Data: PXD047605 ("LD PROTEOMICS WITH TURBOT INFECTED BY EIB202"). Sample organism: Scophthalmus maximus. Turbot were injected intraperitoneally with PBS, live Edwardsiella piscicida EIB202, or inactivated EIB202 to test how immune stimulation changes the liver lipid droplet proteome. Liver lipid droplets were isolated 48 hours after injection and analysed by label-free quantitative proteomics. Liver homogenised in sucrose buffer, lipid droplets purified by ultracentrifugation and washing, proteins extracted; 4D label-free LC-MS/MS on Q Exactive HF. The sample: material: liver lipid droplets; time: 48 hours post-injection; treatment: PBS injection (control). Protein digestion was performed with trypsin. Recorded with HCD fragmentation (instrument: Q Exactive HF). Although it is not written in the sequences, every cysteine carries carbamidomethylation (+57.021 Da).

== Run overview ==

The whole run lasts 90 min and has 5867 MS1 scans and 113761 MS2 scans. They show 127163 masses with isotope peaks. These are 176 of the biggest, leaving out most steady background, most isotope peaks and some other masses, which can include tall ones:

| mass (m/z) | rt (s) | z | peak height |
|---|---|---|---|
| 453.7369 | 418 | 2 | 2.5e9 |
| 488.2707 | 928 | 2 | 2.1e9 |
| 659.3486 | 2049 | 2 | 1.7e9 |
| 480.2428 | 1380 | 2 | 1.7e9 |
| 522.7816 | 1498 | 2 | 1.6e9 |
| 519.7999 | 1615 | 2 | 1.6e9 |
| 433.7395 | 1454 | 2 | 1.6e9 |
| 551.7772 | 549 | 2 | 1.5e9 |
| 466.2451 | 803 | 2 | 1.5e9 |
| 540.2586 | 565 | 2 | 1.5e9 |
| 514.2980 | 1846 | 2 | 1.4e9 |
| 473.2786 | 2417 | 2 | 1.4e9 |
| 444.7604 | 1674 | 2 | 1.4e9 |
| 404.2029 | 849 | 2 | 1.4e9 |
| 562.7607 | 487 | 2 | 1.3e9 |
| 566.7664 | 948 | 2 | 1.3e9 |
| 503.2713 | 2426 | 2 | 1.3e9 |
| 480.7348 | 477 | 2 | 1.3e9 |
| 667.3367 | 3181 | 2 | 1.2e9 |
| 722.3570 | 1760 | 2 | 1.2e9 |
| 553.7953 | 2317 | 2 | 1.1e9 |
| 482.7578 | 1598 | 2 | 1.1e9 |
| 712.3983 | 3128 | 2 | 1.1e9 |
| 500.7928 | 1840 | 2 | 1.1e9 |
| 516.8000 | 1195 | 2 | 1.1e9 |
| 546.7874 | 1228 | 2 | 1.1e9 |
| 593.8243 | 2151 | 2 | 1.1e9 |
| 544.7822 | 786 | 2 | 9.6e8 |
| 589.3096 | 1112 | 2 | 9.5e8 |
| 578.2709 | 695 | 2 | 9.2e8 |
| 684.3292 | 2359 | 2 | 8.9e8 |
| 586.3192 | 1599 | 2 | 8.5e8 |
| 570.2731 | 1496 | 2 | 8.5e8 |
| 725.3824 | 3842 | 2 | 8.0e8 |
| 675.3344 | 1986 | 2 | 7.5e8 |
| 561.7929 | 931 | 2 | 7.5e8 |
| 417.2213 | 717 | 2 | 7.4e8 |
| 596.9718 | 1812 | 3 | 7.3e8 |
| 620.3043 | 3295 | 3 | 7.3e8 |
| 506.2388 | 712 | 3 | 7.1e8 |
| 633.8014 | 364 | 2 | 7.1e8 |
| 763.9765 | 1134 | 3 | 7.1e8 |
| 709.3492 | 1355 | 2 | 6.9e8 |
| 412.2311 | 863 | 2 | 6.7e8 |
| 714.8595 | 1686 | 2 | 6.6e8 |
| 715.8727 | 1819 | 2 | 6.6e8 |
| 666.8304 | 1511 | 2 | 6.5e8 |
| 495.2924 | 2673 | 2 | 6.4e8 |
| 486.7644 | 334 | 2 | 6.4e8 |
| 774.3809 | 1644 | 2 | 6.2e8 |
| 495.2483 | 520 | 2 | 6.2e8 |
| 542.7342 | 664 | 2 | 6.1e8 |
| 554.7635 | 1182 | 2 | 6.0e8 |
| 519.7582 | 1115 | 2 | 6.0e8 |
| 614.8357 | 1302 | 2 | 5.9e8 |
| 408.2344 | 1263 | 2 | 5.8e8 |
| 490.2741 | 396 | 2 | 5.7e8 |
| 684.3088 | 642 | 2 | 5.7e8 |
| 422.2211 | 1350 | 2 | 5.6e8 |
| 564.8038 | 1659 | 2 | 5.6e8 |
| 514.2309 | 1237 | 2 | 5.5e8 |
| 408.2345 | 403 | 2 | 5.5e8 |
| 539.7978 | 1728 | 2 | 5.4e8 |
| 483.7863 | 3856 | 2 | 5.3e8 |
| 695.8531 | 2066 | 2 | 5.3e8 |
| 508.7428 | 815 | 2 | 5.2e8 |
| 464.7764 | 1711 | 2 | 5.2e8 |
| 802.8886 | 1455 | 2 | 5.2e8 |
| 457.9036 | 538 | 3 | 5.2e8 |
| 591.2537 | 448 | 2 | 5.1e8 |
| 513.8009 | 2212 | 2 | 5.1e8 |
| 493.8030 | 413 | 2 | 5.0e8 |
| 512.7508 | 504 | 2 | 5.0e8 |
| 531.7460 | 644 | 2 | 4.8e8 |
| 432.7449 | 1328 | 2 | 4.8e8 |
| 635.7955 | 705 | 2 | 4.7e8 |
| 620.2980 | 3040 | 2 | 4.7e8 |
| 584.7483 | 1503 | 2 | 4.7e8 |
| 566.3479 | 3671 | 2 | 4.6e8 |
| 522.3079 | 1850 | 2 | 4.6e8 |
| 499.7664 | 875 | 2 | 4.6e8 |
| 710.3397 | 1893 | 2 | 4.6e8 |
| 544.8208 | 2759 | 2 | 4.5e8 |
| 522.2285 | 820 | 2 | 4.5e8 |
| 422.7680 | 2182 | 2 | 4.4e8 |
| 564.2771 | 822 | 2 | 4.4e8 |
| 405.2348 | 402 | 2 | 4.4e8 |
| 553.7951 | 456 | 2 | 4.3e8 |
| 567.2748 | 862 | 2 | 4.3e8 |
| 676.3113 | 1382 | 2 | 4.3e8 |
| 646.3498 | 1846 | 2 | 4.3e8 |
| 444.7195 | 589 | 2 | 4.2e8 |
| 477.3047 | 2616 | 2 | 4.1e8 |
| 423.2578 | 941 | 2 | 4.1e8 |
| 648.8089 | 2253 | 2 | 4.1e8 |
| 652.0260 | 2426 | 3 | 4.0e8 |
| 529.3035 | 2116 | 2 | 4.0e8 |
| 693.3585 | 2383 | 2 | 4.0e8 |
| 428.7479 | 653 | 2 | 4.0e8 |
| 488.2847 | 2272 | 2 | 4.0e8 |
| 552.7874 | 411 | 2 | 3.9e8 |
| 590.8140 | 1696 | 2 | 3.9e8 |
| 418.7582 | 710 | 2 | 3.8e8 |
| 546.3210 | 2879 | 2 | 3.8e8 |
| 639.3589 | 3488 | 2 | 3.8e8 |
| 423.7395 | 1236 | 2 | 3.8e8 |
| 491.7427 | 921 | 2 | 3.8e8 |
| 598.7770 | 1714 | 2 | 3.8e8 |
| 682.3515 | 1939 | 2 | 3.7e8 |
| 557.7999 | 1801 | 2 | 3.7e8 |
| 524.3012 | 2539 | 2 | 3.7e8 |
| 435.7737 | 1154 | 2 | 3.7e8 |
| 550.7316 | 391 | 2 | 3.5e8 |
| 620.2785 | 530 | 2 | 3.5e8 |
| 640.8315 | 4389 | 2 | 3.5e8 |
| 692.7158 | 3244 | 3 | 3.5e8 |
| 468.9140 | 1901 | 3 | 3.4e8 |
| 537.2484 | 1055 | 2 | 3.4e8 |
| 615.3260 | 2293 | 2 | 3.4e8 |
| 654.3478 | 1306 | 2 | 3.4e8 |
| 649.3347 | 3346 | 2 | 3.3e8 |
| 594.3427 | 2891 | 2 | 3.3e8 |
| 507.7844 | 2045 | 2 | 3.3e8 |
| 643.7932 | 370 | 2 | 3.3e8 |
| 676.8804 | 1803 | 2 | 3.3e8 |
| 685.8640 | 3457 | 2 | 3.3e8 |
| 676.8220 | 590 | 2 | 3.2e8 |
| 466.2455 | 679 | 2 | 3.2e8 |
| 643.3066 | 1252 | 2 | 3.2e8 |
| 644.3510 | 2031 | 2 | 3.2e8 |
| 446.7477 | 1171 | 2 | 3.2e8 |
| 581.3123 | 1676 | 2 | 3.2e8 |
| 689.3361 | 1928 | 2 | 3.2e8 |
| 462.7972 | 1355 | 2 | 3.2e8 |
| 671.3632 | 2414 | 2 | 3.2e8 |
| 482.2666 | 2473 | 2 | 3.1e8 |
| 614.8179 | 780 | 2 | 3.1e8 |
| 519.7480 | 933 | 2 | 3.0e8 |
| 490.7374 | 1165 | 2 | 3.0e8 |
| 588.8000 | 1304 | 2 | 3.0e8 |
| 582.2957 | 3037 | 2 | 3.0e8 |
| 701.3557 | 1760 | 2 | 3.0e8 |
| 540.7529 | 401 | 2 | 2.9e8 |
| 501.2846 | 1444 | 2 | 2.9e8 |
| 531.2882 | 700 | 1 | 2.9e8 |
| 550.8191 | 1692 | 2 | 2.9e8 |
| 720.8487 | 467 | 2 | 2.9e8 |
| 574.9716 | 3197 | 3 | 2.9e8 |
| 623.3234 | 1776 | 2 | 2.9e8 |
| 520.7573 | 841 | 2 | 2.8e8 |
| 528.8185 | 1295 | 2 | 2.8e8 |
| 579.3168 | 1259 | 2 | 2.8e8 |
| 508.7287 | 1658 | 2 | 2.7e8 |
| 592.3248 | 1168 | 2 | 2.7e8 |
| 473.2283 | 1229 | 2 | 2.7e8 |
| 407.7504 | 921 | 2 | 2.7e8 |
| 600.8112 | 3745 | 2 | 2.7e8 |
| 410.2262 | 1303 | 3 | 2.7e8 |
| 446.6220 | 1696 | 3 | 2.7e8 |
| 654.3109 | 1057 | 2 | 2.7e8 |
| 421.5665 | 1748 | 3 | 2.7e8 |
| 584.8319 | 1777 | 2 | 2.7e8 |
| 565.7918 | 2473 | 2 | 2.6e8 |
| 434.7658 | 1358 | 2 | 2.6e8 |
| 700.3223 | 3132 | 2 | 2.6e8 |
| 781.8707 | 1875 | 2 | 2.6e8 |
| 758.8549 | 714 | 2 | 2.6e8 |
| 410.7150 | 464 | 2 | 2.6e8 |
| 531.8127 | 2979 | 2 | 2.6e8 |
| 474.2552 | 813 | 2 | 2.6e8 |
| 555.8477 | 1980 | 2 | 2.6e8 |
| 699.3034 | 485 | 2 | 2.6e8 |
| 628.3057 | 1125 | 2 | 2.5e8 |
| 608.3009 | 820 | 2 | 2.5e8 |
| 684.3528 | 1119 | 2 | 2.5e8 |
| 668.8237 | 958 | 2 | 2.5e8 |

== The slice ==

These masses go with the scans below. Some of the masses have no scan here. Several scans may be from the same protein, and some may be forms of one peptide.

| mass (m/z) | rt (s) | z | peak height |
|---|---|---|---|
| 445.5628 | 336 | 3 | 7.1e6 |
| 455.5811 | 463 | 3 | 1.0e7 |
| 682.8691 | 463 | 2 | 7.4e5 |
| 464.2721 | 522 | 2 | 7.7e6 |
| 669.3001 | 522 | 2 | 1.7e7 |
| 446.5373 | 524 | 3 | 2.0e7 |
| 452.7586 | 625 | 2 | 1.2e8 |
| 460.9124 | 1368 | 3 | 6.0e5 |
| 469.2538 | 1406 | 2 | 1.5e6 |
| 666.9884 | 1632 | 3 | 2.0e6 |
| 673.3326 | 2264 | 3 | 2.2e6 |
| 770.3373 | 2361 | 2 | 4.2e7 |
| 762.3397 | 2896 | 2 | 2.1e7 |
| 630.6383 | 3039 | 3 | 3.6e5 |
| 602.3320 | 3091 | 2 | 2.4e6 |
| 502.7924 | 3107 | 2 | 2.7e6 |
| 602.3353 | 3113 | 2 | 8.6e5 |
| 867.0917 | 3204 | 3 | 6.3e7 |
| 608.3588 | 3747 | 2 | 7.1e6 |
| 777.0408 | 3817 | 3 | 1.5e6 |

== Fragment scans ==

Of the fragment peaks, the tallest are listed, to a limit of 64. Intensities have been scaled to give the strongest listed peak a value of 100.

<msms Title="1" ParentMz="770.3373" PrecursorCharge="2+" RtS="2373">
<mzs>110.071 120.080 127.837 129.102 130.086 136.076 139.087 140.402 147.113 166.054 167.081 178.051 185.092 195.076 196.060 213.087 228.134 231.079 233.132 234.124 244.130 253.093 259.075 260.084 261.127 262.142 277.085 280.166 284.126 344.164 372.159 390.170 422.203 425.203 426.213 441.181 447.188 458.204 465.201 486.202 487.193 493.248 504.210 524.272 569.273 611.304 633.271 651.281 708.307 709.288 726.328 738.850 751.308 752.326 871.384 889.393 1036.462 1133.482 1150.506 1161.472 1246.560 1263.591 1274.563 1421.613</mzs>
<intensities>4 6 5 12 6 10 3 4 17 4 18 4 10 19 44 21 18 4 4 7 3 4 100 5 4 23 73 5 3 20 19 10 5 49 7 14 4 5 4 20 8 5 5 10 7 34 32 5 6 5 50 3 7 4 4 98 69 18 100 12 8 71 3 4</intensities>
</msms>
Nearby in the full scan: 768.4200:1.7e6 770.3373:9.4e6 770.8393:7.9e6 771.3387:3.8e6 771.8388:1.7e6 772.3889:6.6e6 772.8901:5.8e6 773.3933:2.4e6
Fragment annotation:
ion	m/z
y1 +K	147.11
y2 +D	262.14
y3 +Y	425.20
y4 +V	524.27
y5 +S	611.30
y6 +D	726.33
y7 +Y	889.39
y8 +F	1036.46
y9 +N	1150.51
y10 +I	1263.59
b2 +EM(ox)	277.09
b3 +I	390.17
b4 +N	504.21
b5 +F	651.28
y1-H2O	129.10
y1-NH3	130.09
y2-H2O	244.13
y7-H2O	871.38
y9-NH3	1133.48
y10-NH3	1246.56
b2-CH4SO	213.09
b2-H2O	259.08
b3-H2O	372.16
b4-H2O	486.20
b5-H2O	633.27
int(IN)	228.13
int(M(ox)I-CO)	233.13
int(M(ox)I)	261.13
int(YDSV)	465.20
imm. F	120.08
imm. Y	136.08
Matches:
- EM(ox)INFYDSVYDK, probability 99%
Protein: Tetraspanin (LOC118302275, A0A2U9BED4)

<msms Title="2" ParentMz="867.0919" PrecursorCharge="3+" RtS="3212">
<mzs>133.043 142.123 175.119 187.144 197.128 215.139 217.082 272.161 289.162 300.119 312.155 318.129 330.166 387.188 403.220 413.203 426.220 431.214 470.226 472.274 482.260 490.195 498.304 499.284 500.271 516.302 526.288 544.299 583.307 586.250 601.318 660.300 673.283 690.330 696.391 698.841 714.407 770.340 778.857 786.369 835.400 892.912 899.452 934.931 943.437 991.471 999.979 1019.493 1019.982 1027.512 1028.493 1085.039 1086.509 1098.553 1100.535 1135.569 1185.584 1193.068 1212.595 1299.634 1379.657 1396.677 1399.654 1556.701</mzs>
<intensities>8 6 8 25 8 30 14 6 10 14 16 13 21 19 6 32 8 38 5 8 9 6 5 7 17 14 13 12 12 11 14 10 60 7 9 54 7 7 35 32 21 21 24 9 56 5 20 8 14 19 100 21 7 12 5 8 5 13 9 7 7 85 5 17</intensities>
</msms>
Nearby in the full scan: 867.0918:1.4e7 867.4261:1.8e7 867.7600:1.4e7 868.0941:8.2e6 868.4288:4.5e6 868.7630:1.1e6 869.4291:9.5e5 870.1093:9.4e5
Fragment annotation:
ion	m/z
y1 +R	175.12
y2 +N	289.16
y3 +H	426.22
y4 +C	586.25
y5 +S	673.28
y6 +I	786.37
y7 +L	899.45
y8 +Q	1027.51
y9 +A	1098.55
y10 +N	1212.60
y11 +S	1299.63
y12 +P	1396.68
y12²⁺	698.84
y13 +C	1556.70
y13²⁺	778.86
y14²⁺ +L	835.40
y15²⁺ +D	892.91
y16²⁺ +T	943.44
y17²⁺ +L	999.98
y18²⁺ +G	1028.49
y19²⁺ +L	1085.04
y21²⁺ +DT	1193.07
b2 +LT	215.14
b3 +D	330.17
b4 +T	431.21
b5 +L	544.30
b6 +G	601.32
b7 +L	714.41
y12-NH3	1379.66
y12-NH3²⁺	690.33
y13-NH3²⁺	770.34
y16-NH3²⁺	934.93
y17-NH3²⁺	991.47
y18-H2O²⁺	1019.49
y18-NH3²⁺	1019.98
b2-H2O	197.13
b3-H2O	312.16
b4-H2O	413.20
b5-H2O	526.29
b6-H2O	583.31
b7-H2O	696.39
b11-H2O	1185.58
a2	187.14
a4	403.22
a5	516.30
int(TD)	217.08
int(TLG)	272.16
int(TDT-H2O)	300.12
int(TDT)	318.13
int(DTLG)	387.19
int(TDLC)	490.20
imm. C(cam)	133.04
Matches:
- LTDTLGLTDLCPSNAQLISCHNR, probability 99%
Protein: Tetraspanin (LOC118302275, A0A2U9BED4)

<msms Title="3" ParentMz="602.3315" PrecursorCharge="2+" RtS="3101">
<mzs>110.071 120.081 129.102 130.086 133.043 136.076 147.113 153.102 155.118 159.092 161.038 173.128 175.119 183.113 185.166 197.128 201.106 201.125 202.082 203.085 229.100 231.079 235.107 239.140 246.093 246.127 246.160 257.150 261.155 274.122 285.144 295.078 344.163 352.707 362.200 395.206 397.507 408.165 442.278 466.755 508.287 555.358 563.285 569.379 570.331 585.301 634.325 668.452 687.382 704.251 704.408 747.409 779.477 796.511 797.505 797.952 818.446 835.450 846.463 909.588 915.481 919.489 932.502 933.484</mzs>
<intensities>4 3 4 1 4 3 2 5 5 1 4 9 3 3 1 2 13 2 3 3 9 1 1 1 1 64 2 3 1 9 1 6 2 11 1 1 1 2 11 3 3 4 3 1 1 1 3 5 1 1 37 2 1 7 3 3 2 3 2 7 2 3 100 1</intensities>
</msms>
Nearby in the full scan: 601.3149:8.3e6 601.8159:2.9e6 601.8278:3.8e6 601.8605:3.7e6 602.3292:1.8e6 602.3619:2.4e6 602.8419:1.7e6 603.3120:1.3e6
Fragment annotation:
ion	m/z
y1 +R	175.12
y4 +PLG	442.28
y5 +L	555.36
y6 +L	668.45
y7 +Q	796.51
y8 +I	909.59
b2 +M(ox)M(ox)	295.08
b3 +I	408.17
y7-NH3	779.48
b2-CH4SO	231.08
b3-CH4SO	344.16
precursor-CH4SO²⁺	570.33
Matches:
- M(ox)M(ox)IQLLPLGR, probability 90%
Protein: phospholipase D (F2P81_008730, A0A6A4SSS5)
Further peaks fit a co-eluting peptide: CIPMPVIGYR, charge 2, m/z 603.31; its peaks: b2 274.12, y3 395.21, y4 508.29, y6 704.41, y7 835.45, y8 932.50

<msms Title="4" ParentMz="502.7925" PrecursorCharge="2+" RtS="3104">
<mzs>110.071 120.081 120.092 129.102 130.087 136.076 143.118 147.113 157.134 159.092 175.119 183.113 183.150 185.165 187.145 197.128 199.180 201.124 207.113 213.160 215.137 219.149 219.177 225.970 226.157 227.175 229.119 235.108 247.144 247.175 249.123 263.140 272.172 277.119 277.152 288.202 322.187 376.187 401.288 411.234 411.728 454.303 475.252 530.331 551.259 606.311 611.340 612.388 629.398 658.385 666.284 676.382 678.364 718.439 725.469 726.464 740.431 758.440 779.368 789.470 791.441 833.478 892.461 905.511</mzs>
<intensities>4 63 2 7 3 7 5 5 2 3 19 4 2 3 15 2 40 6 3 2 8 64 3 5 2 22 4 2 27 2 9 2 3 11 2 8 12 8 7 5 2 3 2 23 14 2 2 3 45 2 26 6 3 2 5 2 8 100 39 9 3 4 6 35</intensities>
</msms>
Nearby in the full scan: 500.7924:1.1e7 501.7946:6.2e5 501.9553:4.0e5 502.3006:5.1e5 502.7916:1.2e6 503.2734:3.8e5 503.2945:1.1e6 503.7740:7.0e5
Fragment annotation:
ion	m/z
y1 +R	175.12
y2 +L	288.20
y3 +L	401.29
y4 +E	530.33
y5 +V	629.40
y6 +E	758.44
y7 +F	905.51
b2 +VF	247.14
b3 +E	376.19
b4 +V	475.25
y6-H2O	740.43
a2	219.15
int(LL-CO)	199.18
int(EV-CO)	201.12
int(LL)	227.18
int(EV)	229.12
int(FE-CO)	249.12
int(FE)	277.12
imm. F	120.08
Matches:
- VFEVELLR, probability 99%
Protein: peptidylprolyl isomerase (SMAX5B_005857, A0A2U9BIF5)

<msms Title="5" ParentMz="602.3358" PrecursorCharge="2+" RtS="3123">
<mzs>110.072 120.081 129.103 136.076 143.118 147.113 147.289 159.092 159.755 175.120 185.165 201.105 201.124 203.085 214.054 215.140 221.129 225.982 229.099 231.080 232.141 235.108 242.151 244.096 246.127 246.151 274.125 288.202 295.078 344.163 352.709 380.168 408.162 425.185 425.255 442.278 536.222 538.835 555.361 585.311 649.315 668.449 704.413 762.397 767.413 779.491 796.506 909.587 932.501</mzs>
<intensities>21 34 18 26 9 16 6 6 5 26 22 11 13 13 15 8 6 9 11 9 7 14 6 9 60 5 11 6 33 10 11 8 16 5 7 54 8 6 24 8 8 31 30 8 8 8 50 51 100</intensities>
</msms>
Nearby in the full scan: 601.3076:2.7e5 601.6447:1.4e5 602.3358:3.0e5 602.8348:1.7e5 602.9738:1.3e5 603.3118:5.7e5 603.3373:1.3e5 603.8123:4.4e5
Same precursor as scan 3 and at about the same time. Shared peaks include that scan's b2, b3, y1, y4, y5, y6, y7 and y8.
Fragment annotation:
ion	m/z
y1 +R	175.12
y2 +G	232.14
y4 +PL	442.28
y5 +L	555.36
y6 +L	668.45
y7 +Q	796.51
y8 +I	909.59
b2 +M(ox)M(ox)	295.08
b3 +I	408.16
b4 +Q	536.22
b5 +L	649.32
b6 +L	762.40
y4-NH3	425.26
y7-NH3	779.49
b2-CH4SO	231.08
b3-CH4SO	344.16
b5-CH4SO	585.31
a3	380.17
Matches:
- M(ox)M(ox)IQLLPLGR, probability 99%
Protein: phospholipase D (F2P81_008730, A0A6A4SSS5)

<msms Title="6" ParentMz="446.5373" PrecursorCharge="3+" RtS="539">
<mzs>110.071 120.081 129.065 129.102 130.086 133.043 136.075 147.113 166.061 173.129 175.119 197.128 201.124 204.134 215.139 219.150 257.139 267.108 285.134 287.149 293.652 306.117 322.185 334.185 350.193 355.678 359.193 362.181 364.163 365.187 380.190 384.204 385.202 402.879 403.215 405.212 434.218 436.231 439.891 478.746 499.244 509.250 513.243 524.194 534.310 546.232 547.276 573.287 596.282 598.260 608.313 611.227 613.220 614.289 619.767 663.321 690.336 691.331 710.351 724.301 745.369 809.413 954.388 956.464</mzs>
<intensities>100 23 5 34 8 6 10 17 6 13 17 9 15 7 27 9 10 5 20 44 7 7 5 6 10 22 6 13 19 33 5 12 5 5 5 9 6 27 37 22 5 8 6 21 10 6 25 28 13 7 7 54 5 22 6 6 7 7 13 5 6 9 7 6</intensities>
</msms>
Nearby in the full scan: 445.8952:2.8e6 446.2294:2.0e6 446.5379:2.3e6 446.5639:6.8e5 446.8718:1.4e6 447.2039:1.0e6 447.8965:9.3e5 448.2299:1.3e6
Fragment annotation:
ion	m/z
y1 +K	147.11
y2 +G	204.13
y3 +C	364.16
y4 +C	524.19
y5 +S	611.23
y5²⁺	306.12
y9²⁺	546.23
y10²⁺ +F	619.77
b3 +VFH	384.20
b4 +E	513.24
b5 +T	614.29
y1-H2O	129.10
y1-NH3	130.09
b5-H2O	596.28
a2	219.15
imm. H	110.07
imm. F	120.08
imm. C(cam)	133.04
Matches:
- VFHETLSCCGK, probability 99%
Protein: Tetraspanin (LOC118302275, A0A2U9BED4)
Further peaks fit a co-eluting peptide: ELHFVHHNFR, charge 3, m/z 445.89; its peaks: y1 175.12, y2 322.19, b3 380.19, y3 436.23, y4 573.29, y5 710.35, y6 809.41

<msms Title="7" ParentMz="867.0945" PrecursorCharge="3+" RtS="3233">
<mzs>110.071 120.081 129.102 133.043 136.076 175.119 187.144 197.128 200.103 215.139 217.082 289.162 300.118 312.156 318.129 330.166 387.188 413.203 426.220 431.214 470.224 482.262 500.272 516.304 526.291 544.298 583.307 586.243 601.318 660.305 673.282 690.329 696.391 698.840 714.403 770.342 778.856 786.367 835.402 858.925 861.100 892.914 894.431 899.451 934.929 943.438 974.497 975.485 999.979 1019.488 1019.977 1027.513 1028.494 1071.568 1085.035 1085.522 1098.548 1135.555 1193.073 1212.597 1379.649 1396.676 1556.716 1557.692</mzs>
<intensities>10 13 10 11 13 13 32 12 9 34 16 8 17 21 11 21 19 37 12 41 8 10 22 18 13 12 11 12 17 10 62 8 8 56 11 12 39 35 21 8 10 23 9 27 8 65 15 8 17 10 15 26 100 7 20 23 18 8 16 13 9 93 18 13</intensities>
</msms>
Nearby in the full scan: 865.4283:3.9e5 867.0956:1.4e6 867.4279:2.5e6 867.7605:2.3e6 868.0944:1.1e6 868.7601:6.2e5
Same precursor as scan 2 and at about the same time. Recurring here: that scan's y13²⁺, y14²⁺, y15²⁺, y16²⁺, y17²⁺, y18²⁺, y19²⁺ and y21²⁺.
Fragment annotation:
ion	m/z
y1 +R	175.12
y2 +N	289.16
y3 +H	426.22
y5 +SC	673.28
y6 +I	786.37
y7 +L	899.45
y8 +Q	1027.51
y9 +A	1098.55
y10 +N	1212.60
y12 +PS	1396.68
y12²⁺	698.84
y13 +C	1556.72
y13²⁺	778.86
y14²⁺ +L	835.40
y15²⁺ +D	892.91
y16²⁺ +T	943.44
y17²⁺ +L	999.98
y18²⁺ +G	1028.49
y19²⁺ +L	1085.04
y20²⁺ +T	1135.56
y21²⁺ +D	1193.07
b2 +LT	215.14
b3 +D	330.17
b4 +T	431.21
b5 +L	544.30
b6 +G	601.32
b7 +L	714.40
y12-NH3	1379.65
y12-NH3²⁺	690.33
y13-NH3²⁺	770.34
y16-NH3²⁺	934.93
y18-H2O²⁺	1019.49
y18-NH3²⁺	1019.98
b2-H2O	197.13
b3-H2O	312.16
b4-H2O	413.20
b5-H2O	526.29
b6-H2O	583.31
b7-H2O	696.39
a2	187.14
a5	516.30
int(AQ)	200.10
int(TD)	217.08
int(TDT-H2O)	300.12
int(TDT)	318.13
int(DTLG)	387.19
imm. H	110.07
imm. C(cam)	133.04
Matches:
- LTDTLGLTDLCPSNAQLISCHNR, probability 99%
Protein: Tetraspanin (LOC118302275, A0A2U9BED4)

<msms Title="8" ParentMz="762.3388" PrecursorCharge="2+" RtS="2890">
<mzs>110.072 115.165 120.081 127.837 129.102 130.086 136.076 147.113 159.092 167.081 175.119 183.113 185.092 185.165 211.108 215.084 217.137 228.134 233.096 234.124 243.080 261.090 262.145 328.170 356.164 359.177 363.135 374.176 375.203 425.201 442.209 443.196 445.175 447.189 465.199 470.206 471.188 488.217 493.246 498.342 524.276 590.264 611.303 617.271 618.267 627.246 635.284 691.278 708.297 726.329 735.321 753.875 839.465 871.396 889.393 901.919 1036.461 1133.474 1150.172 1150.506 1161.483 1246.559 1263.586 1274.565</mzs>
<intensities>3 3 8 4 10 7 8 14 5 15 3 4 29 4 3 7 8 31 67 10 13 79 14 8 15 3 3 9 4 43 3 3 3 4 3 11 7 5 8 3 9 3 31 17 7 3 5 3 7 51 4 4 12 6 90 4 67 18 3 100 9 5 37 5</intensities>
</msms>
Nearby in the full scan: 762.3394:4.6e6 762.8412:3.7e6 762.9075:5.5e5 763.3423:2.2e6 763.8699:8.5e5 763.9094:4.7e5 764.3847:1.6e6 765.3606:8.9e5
Against scan 1, this peptide measures about 16.00 Da lighter. The peaks in common include that scan's y3, y4, y5, y6, y7, y8, y9 and y10. Moved by the same mass: scan 1's b2 to 261.09, b3 to 374.18, b4 to 488.22, b5 to 635.28.
Fragment annotation:
ion	m/z
y1 +K	147.11
y3 +YD	425.20
y4 +V	524.28
y5 +S	611.30
y6 +D	726.33
y7 +Y	889.39
y8 +F	1036.46
y9 +N	1150.51
y10 +I	1263.59
b2 +EM	261.09
b3 +I	374.18
b4 +N	488.22
b5 +F	635.28
y1-H2O	129.10
y1-NH3	130.09
y9-NH3	1133.47
y10-NH3	1246.56
b2-H2O	243.08
b3-H2O	356.16
b4-H2O	470.21
b4-NH3	471.19
b5-H2O	617.27
a2	233.10
int(IN)	228.13
int(MIN)	359.18
int(INF)	375.20
int(YDSV)	465.20
imm. F	120.08
imm. Y	136.08
Matches:
- EMINFYDSVYDK, probability 99%
Protein: Tetraspanin (LOC118302275, A0A2U9BED4)

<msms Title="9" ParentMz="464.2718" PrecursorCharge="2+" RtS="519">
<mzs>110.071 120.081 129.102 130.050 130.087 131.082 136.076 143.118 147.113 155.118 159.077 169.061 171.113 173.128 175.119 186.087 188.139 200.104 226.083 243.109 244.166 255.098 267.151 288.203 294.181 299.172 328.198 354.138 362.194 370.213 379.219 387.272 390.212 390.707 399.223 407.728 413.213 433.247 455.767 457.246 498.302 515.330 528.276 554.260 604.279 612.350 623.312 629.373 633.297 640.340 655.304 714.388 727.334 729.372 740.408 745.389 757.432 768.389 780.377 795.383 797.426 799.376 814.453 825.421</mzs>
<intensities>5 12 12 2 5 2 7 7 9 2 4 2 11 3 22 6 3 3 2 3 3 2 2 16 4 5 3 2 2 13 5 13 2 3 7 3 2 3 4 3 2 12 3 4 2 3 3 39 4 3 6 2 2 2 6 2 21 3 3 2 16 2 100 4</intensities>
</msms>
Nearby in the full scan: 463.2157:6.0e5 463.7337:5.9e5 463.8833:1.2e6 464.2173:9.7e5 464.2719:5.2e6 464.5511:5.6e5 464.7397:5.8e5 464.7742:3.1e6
Fragment annotation:
ion	m/z
y1 +R	175.12
y2 +I	288.20
y3 +V	387.27
y4 +Q	515.33
y5 +N	629.37
y6 +Q	757.43
y6²⁺	379.22
y7 +G	814.45
y7²⁺	407.73
b2 +IG	171.11
b3 +Q	299.17
b4 +N	413.21
b6 +QV	640.34
y4-NH3	498.30
y5-NH3	612.35
y6-NH3	740.41
y7-NH3	797.43
b6-NH3	623.31
a2	143.12
int(GQ)	186.09
int(QN)	243.11
Matches:
- IGQNQVIR, probability 99%
Protein: peptidylprolyl isomerase (SMAX5B_005857, A0A2U9BIF5)
Further peaks fit a co-eluting peptide: KQAAEEEM(ox)YFK, charge 3, m/z 463.88; its peaks: y1 147.11, y2 294.18, b3 328.20, y3 457.25, b5 528.28, y4 604.28

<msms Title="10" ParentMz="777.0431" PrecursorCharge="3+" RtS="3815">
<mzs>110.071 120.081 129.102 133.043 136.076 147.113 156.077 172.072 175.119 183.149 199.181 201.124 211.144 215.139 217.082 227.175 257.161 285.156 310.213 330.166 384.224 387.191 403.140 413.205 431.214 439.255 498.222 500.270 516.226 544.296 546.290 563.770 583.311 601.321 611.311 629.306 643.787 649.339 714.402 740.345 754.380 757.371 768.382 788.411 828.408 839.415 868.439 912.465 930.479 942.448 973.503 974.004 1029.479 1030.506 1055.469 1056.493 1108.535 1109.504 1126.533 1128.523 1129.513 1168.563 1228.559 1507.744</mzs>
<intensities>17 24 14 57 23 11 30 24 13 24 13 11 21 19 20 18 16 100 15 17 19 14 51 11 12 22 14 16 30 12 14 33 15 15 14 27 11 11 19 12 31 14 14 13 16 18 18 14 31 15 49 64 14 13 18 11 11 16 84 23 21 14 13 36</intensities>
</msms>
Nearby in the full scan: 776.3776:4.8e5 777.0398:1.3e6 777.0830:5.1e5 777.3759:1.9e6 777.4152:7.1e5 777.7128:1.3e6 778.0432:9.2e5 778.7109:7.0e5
Relative to scan 2, this peptide measures about 270.15 Da lighter. Recurring here: that scan's b2, b3, b4, b5, b6 and b7. Shifted by that mass: scan 2's y3 to 156.08 (y1 here), y5 to 403.14 (y3 here), y6 to 516.23 (y4 here), y7 to 629.31 (y5 here), y8 to 757.37 (y6 here).
Fragment annotation:
ion	m/z
y1 +H	156.08
y3 +SC	403.14
y4 +I	516.23
y5 +L	629.31
y6 +Q	757.37
y7 +A	828.41
y8 +N	942.45
y9 +S	1029.48
y10 +P	1126.53
y10²⁺	563.77
y11²⁺ +C	643.79
b2 +LT	215.14
b3 +D	330.17
b4 +T	431.21
b5 +L	544.30
b6 +G	601.32
b7 +L	714.40
b9 +TD	930.48
y6-NH3	740.35
y10-NH3	1109.50
b4-H2O	413.21
b6-H2O	583.31
b9-H2O	912.47
int(DTLG)	387.19
int(PSNAQL)	611.31
imm. H	110.07
imm. C(cam)	133.04
Matches:
- LTDTLGLTDLCPSNAQLISCH, probability 99%
Protein: Tetraspanin (LOC118302275, A0A2U9BED4)

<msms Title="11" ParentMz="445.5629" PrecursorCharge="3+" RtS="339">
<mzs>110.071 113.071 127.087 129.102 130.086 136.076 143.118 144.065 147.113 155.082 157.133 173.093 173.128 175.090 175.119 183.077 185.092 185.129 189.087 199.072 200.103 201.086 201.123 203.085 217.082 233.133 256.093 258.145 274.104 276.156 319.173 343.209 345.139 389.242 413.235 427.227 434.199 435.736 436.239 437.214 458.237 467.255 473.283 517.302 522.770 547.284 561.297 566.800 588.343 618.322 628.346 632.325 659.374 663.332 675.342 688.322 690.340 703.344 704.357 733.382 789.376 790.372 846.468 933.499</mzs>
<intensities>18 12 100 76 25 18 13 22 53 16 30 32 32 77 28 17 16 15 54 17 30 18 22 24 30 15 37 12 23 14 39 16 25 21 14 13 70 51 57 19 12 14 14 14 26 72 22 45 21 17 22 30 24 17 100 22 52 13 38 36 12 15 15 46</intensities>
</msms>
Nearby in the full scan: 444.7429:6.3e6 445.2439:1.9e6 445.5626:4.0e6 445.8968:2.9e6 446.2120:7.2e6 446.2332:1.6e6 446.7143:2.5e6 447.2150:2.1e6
Fragment annotation:
ion	m/z
y1 +K	147.11
y6	733.38
y7 +L	846.47
y8 +S	933.50
y8²⁺	467.26
y10²⁺ +AQ	566.80
b2 +AM	203.09
b7	703.34
y1-H2O	129.10
y1-NH3	130.09
y9-NH3²⁺	522.77
a2	175.09
int(TDQ)	345.14
Matches:
- AMAQSLTDQNKK, probability 99%
Protein: Tetraspanin (LOC118302275, A0A2U9BED4)

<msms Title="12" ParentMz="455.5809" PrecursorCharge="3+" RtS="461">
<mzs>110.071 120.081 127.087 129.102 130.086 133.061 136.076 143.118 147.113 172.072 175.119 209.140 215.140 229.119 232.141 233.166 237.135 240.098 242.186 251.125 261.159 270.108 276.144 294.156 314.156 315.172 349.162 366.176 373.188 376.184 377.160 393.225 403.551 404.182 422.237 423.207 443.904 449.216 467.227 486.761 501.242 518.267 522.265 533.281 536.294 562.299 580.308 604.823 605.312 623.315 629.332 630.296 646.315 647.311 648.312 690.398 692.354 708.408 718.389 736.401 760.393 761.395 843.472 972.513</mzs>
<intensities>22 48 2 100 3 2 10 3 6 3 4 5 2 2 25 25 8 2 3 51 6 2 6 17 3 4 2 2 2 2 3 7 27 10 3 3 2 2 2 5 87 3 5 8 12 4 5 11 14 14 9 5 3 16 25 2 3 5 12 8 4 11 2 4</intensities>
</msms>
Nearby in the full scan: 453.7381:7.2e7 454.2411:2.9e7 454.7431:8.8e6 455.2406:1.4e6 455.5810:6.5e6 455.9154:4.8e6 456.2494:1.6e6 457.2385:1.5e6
Fragment annotation:
ion	m/z
y1 +R	175.12
y2 +G	232.14
y5 +PGD	501.24
y5²⁺	251.13
y6 +K	629.33
y6²⁺	315.17
y8 +TL	843.47
y8²⁺	422.24
y9 +E	972.51
y9²⁺	486.76
y10²⁺ +V	536.29
y11²⁺ +H	604.82
y11³⁺	403.55
b3 +GVH	294.16
b4 +V	393.23
b5 +E	522.27
b6 +T	623.32
b7 +L	736.40
b3-H2O	276.14
b7-H2O	718.39
a2	129.10
a7	708.41
int(VH-CO)	209.14
int(TL)	215.14
int(VE)	229.12
int(VH)	237.14
int(LK)	242.19
int(PGD)	270.11
int(HVE)	366.18
int(HVET)	467.23
imm. H	110.07
Matches:
- GVHVETLKPGDGR, probability 99%
Protein: peptidylprolyl isomerase (SMAX5B_005857, A0A2U9BIF5)

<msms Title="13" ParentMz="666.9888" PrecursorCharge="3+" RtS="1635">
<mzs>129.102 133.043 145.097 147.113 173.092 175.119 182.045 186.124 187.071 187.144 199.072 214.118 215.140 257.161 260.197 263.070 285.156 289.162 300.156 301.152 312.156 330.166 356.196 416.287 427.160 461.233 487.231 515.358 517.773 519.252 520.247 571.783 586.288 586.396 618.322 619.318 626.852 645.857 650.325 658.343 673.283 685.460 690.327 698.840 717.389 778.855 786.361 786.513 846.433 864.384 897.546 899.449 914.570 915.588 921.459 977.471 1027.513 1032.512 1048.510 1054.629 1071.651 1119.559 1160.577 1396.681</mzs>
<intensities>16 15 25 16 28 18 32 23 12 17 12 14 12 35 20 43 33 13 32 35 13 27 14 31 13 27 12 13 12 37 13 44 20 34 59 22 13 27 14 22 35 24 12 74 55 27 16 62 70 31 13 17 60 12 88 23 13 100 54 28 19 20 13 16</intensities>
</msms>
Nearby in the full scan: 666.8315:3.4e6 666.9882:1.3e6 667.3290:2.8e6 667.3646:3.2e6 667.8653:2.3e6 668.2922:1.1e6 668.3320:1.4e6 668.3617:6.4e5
Relative to scan 2, this peptide measures about 600.31 Da lighter. Shared peaks include scan 2's y2, y5, y6, y7, y8, y12, y12²⁺ and y13²⁺.
Fragment annotation:
ion	m/z
y1 +R	175.12
y2 +N	289.16
y5 +SCH	673.28
y6 +I	786.36
y7 +L	899.45
y8 +Q	1027.51
y12	1396.68
y12²⁺	698.84
y13²⁺ +C	778.86
b2 +LT	215.14
b3 +D	330.17
y12-NH3²⁺	690.33
b3-H2O	312.16
a2	187.14
imm. C(cam)	133.04
Matches:
- LTDLCPSNAQLISCHNR, probability 99%
Protein: Tetraspanin (LOC118302275, A0A2U9BED4)

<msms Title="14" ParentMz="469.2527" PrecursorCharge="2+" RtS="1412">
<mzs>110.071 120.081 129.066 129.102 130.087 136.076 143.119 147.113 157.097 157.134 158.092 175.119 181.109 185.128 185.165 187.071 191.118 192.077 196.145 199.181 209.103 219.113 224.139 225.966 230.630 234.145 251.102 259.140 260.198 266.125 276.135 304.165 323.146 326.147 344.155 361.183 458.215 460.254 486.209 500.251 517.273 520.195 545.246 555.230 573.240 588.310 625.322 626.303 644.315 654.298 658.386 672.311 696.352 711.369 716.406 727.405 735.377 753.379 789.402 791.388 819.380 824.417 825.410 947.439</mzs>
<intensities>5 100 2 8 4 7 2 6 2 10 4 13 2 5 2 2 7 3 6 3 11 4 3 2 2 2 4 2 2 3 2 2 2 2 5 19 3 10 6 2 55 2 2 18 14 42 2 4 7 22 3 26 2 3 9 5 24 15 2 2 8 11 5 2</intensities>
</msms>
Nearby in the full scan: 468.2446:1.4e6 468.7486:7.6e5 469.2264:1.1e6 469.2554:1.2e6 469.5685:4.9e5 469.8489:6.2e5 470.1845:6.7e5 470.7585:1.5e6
Fragment annotation:
ion	m/z
y1 +K	147.11
y2 +L	260.20
y6	696.35
y7 +G	753.38
y8 +A	824.42
b2 +LA	185.13
b8	791.39
y1-H2O	129.10
y1-NH3	130.09
y7-H2O	735.38
b3-H2O	224.14
a2	157.13
precursor-H2O²⁺	460.25
imm. F	120.08
Matches:
- LAGSSDFLK, probability 80%
Protein: phospholipase D (F2P81_008730, A0A6A4SSS5), if the peptide is right

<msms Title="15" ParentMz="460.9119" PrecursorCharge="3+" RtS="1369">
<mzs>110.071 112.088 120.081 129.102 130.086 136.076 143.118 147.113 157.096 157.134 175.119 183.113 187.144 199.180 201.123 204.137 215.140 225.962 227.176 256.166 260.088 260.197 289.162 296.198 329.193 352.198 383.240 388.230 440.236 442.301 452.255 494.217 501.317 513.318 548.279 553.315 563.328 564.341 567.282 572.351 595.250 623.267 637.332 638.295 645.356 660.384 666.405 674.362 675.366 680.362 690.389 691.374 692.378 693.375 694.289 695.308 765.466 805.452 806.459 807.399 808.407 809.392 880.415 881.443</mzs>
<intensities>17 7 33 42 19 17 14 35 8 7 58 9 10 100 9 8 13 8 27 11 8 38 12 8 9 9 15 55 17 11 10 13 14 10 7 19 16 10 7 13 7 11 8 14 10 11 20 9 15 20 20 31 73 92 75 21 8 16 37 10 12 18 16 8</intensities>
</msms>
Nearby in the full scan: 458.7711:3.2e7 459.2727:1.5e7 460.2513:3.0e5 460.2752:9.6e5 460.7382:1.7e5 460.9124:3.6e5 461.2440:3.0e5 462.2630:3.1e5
Fragment annotation:
ion	m/z
y1 +R	175.12
y2 +N	289.16
y3 +V	388.23
y4 +I	501.32
y5 +A	572.35
b2 +TI	215.14
b3 +H	352.20
b6 +N(deam)GI	637.33
b9 +GDA	880.42
a2	187.14
imm. H	110.07
imm. R-NH3	112.09
Matches:
- TIHN(deam)GIGDAIVNR, probability 95%
Protein: phospholipase D (F2P81_008730, A0A6A4SSS5)

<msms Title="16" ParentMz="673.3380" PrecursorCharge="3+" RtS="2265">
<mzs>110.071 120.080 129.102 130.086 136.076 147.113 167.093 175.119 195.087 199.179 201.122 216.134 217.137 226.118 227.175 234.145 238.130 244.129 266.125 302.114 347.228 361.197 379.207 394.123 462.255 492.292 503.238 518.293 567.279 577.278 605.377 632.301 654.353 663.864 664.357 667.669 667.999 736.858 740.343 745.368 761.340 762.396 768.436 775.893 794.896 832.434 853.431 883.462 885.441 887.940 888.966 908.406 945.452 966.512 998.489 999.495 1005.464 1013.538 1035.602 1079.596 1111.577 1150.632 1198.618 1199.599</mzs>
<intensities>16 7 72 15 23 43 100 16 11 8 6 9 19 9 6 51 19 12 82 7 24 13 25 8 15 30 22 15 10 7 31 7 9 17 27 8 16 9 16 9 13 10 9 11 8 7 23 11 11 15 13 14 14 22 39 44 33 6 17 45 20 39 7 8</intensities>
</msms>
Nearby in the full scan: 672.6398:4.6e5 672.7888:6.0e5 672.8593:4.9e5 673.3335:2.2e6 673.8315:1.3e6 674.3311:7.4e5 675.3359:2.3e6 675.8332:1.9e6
Fragment annotation:
ion	m/z
y1 +R	175.12
y5	632.30
y6 +E	761.34
y7 +F	908.41
y8 +P	1005.46
y8²⁺	503.24
y9²⁺ +K	567.28
y12²⁺ +QLD	745.37
y13²⁺ +V	794.90
y14²⁺ +W	887.94
y15²⁺ +D	945.45
b2 +KD	244.13
b7	885.44
b8 +K	1013.54
y12-NH3²⁺	736.86
b2-H2O	226.12
a2	216.13
precursor-NH3³⁺	667.67
imm. F	120.08
precursor-NH3³⁺+i	668.00
Matches:
- KDWVQLDKPFEDNIDR, probability 99%
Protein: phospholipase D (F2P81_008730, A0A6A4SSS5)

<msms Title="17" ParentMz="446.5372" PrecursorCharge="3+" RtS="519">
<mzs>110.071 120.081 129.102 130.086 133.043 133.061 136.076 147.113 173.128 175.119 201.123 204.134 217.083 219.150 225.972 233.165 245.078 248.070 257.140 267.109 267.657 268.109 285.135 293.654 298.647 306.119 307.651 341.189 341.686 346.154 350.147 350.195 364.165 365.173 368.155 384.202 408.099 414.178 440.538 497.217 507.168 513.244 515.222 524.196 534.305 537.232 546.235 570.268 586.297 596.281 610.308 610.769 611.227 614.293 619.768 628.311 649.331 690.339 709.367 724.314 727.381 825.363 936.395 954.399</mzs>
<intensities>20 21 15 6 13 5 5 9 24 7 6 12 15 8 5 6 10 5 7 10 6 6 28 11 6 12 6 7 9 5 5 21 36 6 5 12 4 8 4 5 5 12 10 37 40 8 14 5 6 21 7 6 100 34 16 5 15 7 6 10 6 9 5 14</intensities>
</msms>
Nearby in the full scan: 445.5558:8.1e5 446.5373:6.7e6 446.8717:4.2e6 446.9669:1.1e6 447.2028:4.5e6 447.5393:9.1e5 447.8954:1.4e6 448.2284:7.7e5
Same precursor as scan 6 and at about the same time. The peaks in common include scan 6's y1, y2, y3, y4, y5, y5²⁺, y9²⁺ and y10²⁺.
Fragment annotation:
ion	m/z
y1 +K	147.11
y2 +G	204.13
y3 +C	364.17
y4 +C	524.20
y5 +S	611.23
y5²⁺	306.12
y6 +L	724.31
y7 +T	825.36
y8 +E	954.40
y9²⁺ +H	546.24
y10²⁺ +F	619.77
b3 +VFH	384.20
b4 +E	513.24
b5 +T	614.29
b5²⁺	307.65
b6 +L	727.38
y1-H2O	129.10
y1-NH3	130.09
y3-H2O	346.15
y4-NH3	507.17
y8-H2O	936.40
y9-H2O²⁺	537.23
y10-H2O²⁺	610.77
b5-H2O	596.28
b5-H2O²⁺	298.65
b6-H2O	709.37
a2	219.15
a5	586.30
precursor-H2O³⁺	440.54
int(LS-CO)	173.13
int(LS)	201.12
int(SC)	248.07
int(FH-CO)	257.14
int(HE)	267.11
int(FH)	285.14
int(HET-H2O)	350.15
int(HET)	368.16
int(SCC)	408.10
int(FHE)	414.18
int(FHET)	515.22
imm. H	110.07
imm. F	120.08
imm. C(cam)	133.04
Matches:
- VFHETLSCCGK, probability 99%
Protein: Tetraspanin (LOC118302275, A0A2U9BED4)

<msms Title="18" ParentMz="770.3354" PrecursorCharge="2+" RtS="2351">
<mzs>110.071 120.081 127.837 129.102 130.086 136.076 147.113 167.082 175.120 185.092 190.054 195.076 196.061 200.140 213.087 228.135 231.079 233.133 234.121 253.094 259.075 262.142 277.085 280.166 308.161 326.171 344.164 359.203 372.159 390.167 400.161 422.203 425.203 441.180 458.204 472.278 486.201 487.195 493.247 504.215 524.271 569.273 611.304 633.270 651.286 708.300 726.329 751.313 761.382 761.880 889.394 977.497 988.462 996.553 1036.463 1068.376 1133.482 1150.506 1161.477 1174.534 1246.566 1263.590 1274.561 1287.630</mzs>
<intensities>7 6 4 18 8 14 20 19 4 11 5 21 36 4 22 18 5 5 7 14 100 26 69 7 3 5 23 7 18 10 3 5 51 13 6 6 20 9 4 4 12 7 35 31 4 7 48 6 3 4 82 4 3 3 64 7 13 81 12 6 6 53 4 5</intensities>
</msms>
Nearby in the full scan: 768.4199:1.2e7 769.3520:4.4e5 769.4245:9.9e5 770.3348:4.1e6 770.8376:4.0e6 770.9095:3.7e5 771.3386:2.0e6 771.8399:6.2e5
The same precursor as scan 1 and at about the same time. The peaks in common include that scan's y3, y4, y5, y6, y7, y8, y9 and y10.
Fragment annotation:
ion	m/z
y1 +K	147.11
y2 +D	262.14
y3 +Y	425.20
y4 +V	524.27
y5 +S	611.30
y6 +D	726.33
y7 +Y	889.39
y8 +F	1036.46
y9 +N	1150.51
y10 +I	1263.59
b2 +EM(ox)	277.09
b3 +I	390.17
b4 +N	504.22
b5 +F	651.29
y1-H2O	129.10
y1-NH3	130.09
y9-NH3	1133.48
y10-NH3	1246.57
b2-CH4SO	213.09
b2-H2O	259.08
b3-CH4SO	326.17
b3-H2O	372.16
b4-H2O	486.20
b5-H2O	633.27
int(IN-CO)	200.14
int(IN)	228.14
imm. F	120.08
imm. Y	136.08
Matches:
- EM(ox)INFYDSVYDK, probability 99%
Protein: Tetraspanin (LOC118302275, A0A2U9BED4)

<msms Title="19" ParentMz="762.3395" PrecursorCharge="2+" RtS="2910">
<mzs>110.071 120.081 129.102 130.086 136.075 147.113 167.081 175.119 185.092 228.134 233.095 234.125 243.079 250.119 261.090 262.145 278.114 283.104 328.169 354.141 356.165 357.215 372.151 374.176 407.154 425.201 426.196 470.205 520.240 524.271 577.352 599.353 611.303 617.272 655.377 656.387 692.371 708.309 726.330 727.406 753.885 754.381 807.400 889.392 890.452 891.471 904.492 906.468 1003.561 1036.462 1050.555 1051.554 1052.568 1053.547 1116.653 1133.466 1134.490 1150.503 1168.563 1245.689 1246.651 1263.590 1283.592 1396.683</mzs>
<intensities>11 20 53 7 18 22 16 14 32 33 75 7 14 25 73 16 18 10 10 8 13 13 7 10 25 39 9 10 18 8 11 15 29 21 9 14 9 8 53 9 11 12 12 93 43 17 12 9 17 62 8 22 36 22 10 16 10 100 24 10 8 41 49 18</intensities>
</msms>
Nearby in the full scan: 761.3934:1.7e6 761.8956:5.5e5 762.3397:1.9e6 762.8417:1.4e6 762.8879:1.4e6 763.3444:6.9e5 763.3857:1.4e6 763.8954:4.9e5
Same precursor as scan 8 and at about the same time. The peaks in common include scan 8's y3, y4, y5, y6, y7, y8, y9 and y10.
Fragment annotation:
ion	m/z
y1 +K	147.11
y3 +YD	425.20
y4 +V	524.27
y5 +S	611.30
y6 +D	726.33
y7 +Y	889.39
y8 +F	1036.46
y9 +N	1150.50
y10 +I	1263.59
b2 +EM	261.09
b3 +I	374.18
y1-H2O	129.10
y1-NH3	130.09
b2-H2O	243.08
b3-H2O	356.17
b4-H2O	470.21
b5-H2O	617.27
a2	233.10
int(IN)	228.13
imm. F	120.08
imm. Y	136.08
Matches:
- EMINFYDSVYDK, probability 99%
Protein: Tetraspanin (LOC118302275, A0A2U9BED4)

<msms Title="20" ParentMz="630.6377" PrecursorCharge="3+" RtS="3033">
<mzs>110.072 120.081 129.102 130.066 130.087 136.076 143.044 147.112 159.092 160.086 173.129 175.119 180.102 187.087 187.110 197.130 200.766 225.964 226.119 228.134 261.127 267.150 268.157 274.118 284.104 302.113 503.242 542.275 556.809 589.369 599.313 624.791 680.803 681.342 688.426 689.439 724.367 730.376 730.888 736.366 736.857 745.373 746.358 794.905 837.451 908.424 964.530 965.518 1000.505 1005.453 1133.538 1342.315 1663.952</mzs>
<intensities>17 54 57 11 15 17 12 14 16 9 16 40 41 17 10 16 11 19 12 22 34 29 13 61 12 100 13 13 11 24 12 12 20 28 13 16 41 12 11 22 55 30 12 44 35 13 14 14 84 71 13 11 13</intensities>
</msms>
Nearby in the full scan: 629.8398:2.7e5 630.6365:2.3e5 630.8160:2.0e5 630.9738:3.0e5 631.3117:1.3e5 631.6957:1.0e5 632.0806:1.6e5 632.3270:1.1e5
Relative to scan 16, this peptide measures about 128.10 Da lighter. The peaks in common include that scan's y1, y7, y8, y8²⁺, y12²⁺ and y13²⁺.
Fragment annotation:
ion	m/z
y1 +R	175.12
y7	908.42
y8 +P	1005.45
y8²⁺	503.24
y9 +K	1133.54
y10²⁺ +D	624.79
y11²⁺ +L	681.34
y12²⁺ +Q	745.37
y13²⁺ +V	794.91
b2 +DW	302.11
y12-H2O²⁺	736.37
y12-NH3²⁺	736.86
b2-H2O	284.10
a2	274.12
int(VQ)	228.13
imm. F	120.08
imm. W	159.09
Matches:
- DWVQLDKPFEDNIDR, probability 99%
Protein: phospholipase D (F2P81_008730, A0A6A4SSS5)

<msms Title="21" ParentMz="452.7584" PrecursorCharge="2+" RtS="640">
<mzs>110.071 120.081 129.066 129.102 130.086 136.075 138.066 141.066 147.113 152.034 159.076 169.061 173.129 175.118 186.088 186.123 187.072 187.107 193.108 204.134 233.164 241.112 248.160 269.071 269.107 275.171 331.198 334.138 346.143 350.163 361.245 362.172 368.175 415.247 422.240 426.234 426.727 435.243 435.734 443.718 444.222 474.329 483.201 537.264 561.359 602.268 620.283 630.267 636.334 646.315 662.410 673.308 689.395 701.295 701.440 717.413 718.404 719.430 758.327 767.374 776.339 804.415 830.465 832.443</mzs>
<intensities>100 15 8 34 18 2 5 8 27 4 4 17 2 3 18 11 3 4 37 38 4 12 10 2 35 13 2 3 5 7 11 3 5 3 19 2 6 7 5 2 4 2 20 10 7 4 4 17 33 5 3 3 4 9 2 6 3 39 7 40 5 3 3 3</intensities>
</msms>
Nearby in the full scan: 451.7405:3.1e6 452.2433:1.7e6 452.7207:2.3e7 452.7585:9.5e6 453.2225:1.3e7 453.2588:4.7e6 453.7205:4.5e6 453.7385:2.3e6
Fragment annotation:
ion	m/z
y1 +K	147.11
y2 +T	248.16
y3 +L	361.25
y4 +I	474.33
y5 +S	561.36
y6 +T	662.41
y7 +G	719.43
b2 +GQ	186.09
y1-H2O	129.10
y1-NH3	130.09
y8-NH3	830.47
y8-H2O²⁺	415.25
b2-NH3	169.06
Matches:
- GQGTSILTK, probability 99%
Protein: Tetraspanin (LOC118302275, A0A2U9BED4)
Further peaks fit a co-eluting peptide: HMVDFAGK, charge 2, m/z 452.72; its peaks: y2 204.13, b2 269.11, y3 275.17, b3 368.18, y4 422.24, b4 483.20, y5 537.26, b5 630.27, y6 636.33, b7 758.33, y7 767.37

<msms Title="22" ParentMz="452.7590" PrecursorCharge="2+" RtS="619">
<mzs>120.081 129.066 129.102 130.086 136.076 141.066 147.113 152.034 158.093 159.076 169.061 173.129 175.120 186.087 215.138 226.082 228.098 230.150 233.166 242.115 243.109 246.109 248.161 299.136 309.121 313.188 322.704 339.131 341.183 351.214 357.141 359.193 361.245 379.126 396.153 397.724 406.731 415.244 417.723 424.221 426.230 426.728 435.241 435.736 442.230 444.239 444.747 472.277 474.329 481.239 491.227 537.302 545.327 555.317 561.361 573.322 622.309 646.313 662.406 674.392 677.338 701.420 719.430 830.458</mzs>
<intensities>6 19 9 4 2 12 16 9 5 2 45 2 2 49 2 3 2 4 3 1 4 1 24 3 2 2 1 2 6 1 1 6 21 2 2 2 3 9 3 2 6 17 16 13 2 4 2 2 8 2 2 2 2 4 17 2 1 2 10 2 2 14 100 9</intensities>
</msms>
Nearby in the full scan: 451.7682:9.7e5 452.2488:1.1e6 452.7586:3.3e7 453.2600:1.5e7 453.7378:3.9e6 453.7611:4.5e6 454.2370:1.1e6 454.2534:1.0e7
Same precursor as scan 21 and at about the same time. Shared peaks include that scan's b2, y1, y2, y3, y4, y5, y6 and y7.
Fragment annotation:
ion	m/z
y1 +K	147.11
y2 +T	248.16
y3 +L	361.25
y4 +I	474.33
y5 +S	561.36
y6 +T	662.41
y7 +G	719.43
b2 +GQ	186.09
b3 +G	243.11
y1-H2O	129.10
y1-NH3	130.09
y2-H2O	230.15
y6-H2O²⁺	322.70
y7-H2O	701.42
y7-H2O²⁺	351.21
y8-NH3	830.46
y8-H2O²⁺	415.24
b2-NH3	169.06
b3-NH3	226.08
a2	158.09
int(GT-H2O)	141.07
int(GT)	159.08
int(LT)	215.14
int(GTS-H2O)	228.10
int(GTS)	246.11
int(GTSI)	359.19
Matches:
- GQGTSILTK, probability 99%
Protein: Tetraspanin (LOC118302275, A0A2U9BED4)

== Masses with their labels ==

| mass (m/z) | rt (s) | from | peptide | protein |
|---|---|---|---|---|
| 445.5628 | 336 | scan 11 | AMAQSLTDQNKK | Tetraspanin (A0A2U9BED4) |
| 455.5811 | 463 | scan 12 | GVHVETLKPGDGR | peptidylprolyl isomerase (A0A2U9BIF5) |
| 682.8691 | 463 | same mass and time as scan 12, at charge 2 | GVHVETLKPGDGR | peptidylprolyl isomerase (A0A2U9BIF5) |
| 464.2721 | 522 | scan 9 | IGQNQVIR | peptidylprolyl isomerase (A0A2U9BIF5) |
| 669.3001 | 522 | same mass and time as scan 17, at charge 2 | VFHETLSCCGK | Tetraspanin (A0A2U9BED4) |
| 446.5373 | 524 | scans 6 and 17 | VFHETLSCCGK | Tetraspanin (A0A2U9BED4) |
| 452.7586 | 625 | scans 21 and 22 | GQGTSILTK | Tetraspanin (A0A2U9BED4) |
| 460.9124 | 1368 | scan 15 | TIHN(deam)GIGDAIVNR | phospholipase D (A0A6A4SSS5) |
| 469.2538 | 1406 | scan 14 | LAGSSDFLK (uncertain) | phospholipase D (A0A6A4SSS5), if the peptide is right |
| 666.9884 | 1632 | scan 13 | LTDLCPSNAQLISCHNR | Tetraspanin (A0A2U9BED4) |
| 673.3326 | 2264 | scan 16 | KDWVQLDKPFEDNIDR | phospholipase D (A0A6A4SSS5) |
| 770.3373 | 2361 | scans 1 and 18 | EM(ox)INFYDSVYDK | Tetraspanin (A0A2U9BED4) |
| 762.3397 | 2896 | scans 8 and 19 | EMINFYDSVYDK | Tetraspanin (A0A2U9BED4) |
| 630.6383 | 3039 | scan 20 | DWVQLDKPFEDNIDR | phospholipase D (A0A6A4SSS5) |
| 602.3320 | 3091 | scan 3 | M(ox)M(ox)IQLLPLGR | phospholipase D (A0A6A4SSS5) |
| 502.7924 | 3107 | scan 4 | VFEVELLR | peptidylprolyl isomerase (A0A2U9BIF5) |
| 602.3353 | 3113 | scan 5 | M(ox)M(ox)IQLLPLGR | phospholipase D (A0A6A4SSS5) |
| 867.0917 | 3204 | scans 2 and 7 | LTDTLGLTDLCPSNAQLISCHNR | Tetraspanin (A0A2U9BED4) |
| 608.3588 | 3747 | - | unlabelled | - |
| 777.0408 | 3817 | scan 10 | LTDTLGLTDLCPSNAQLISCH | Tetraspanin (A0A2U9BED4) |

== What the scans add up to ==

- Scans 1, 2, 6, 7, 8, 10, 11, 13, 17, 18, 19, 21 and 22: 7 peptides of Tetraspanin (LOC118302275, A0A2U9BED4). These scans cover residues 127-150 and 159-201 of its 244 residues.
- Scans 3, 5, 15, 16 and 20: 4 peptides of phospholipase D (F2P81_008730, A0A6A4SSS5). These scans cover residues 729-738, 1144-1159 and 1279-1291 of its 1560 residues. Scan 14 may belong here too.
- Scans 4, 9 and 12: 3 peptides of peptidylprolyl isomerase (SMAX5B_005857, A0A2U9BIF5). These scans cover residues 2-14, 51-58 and 99-106 of its 615 residues.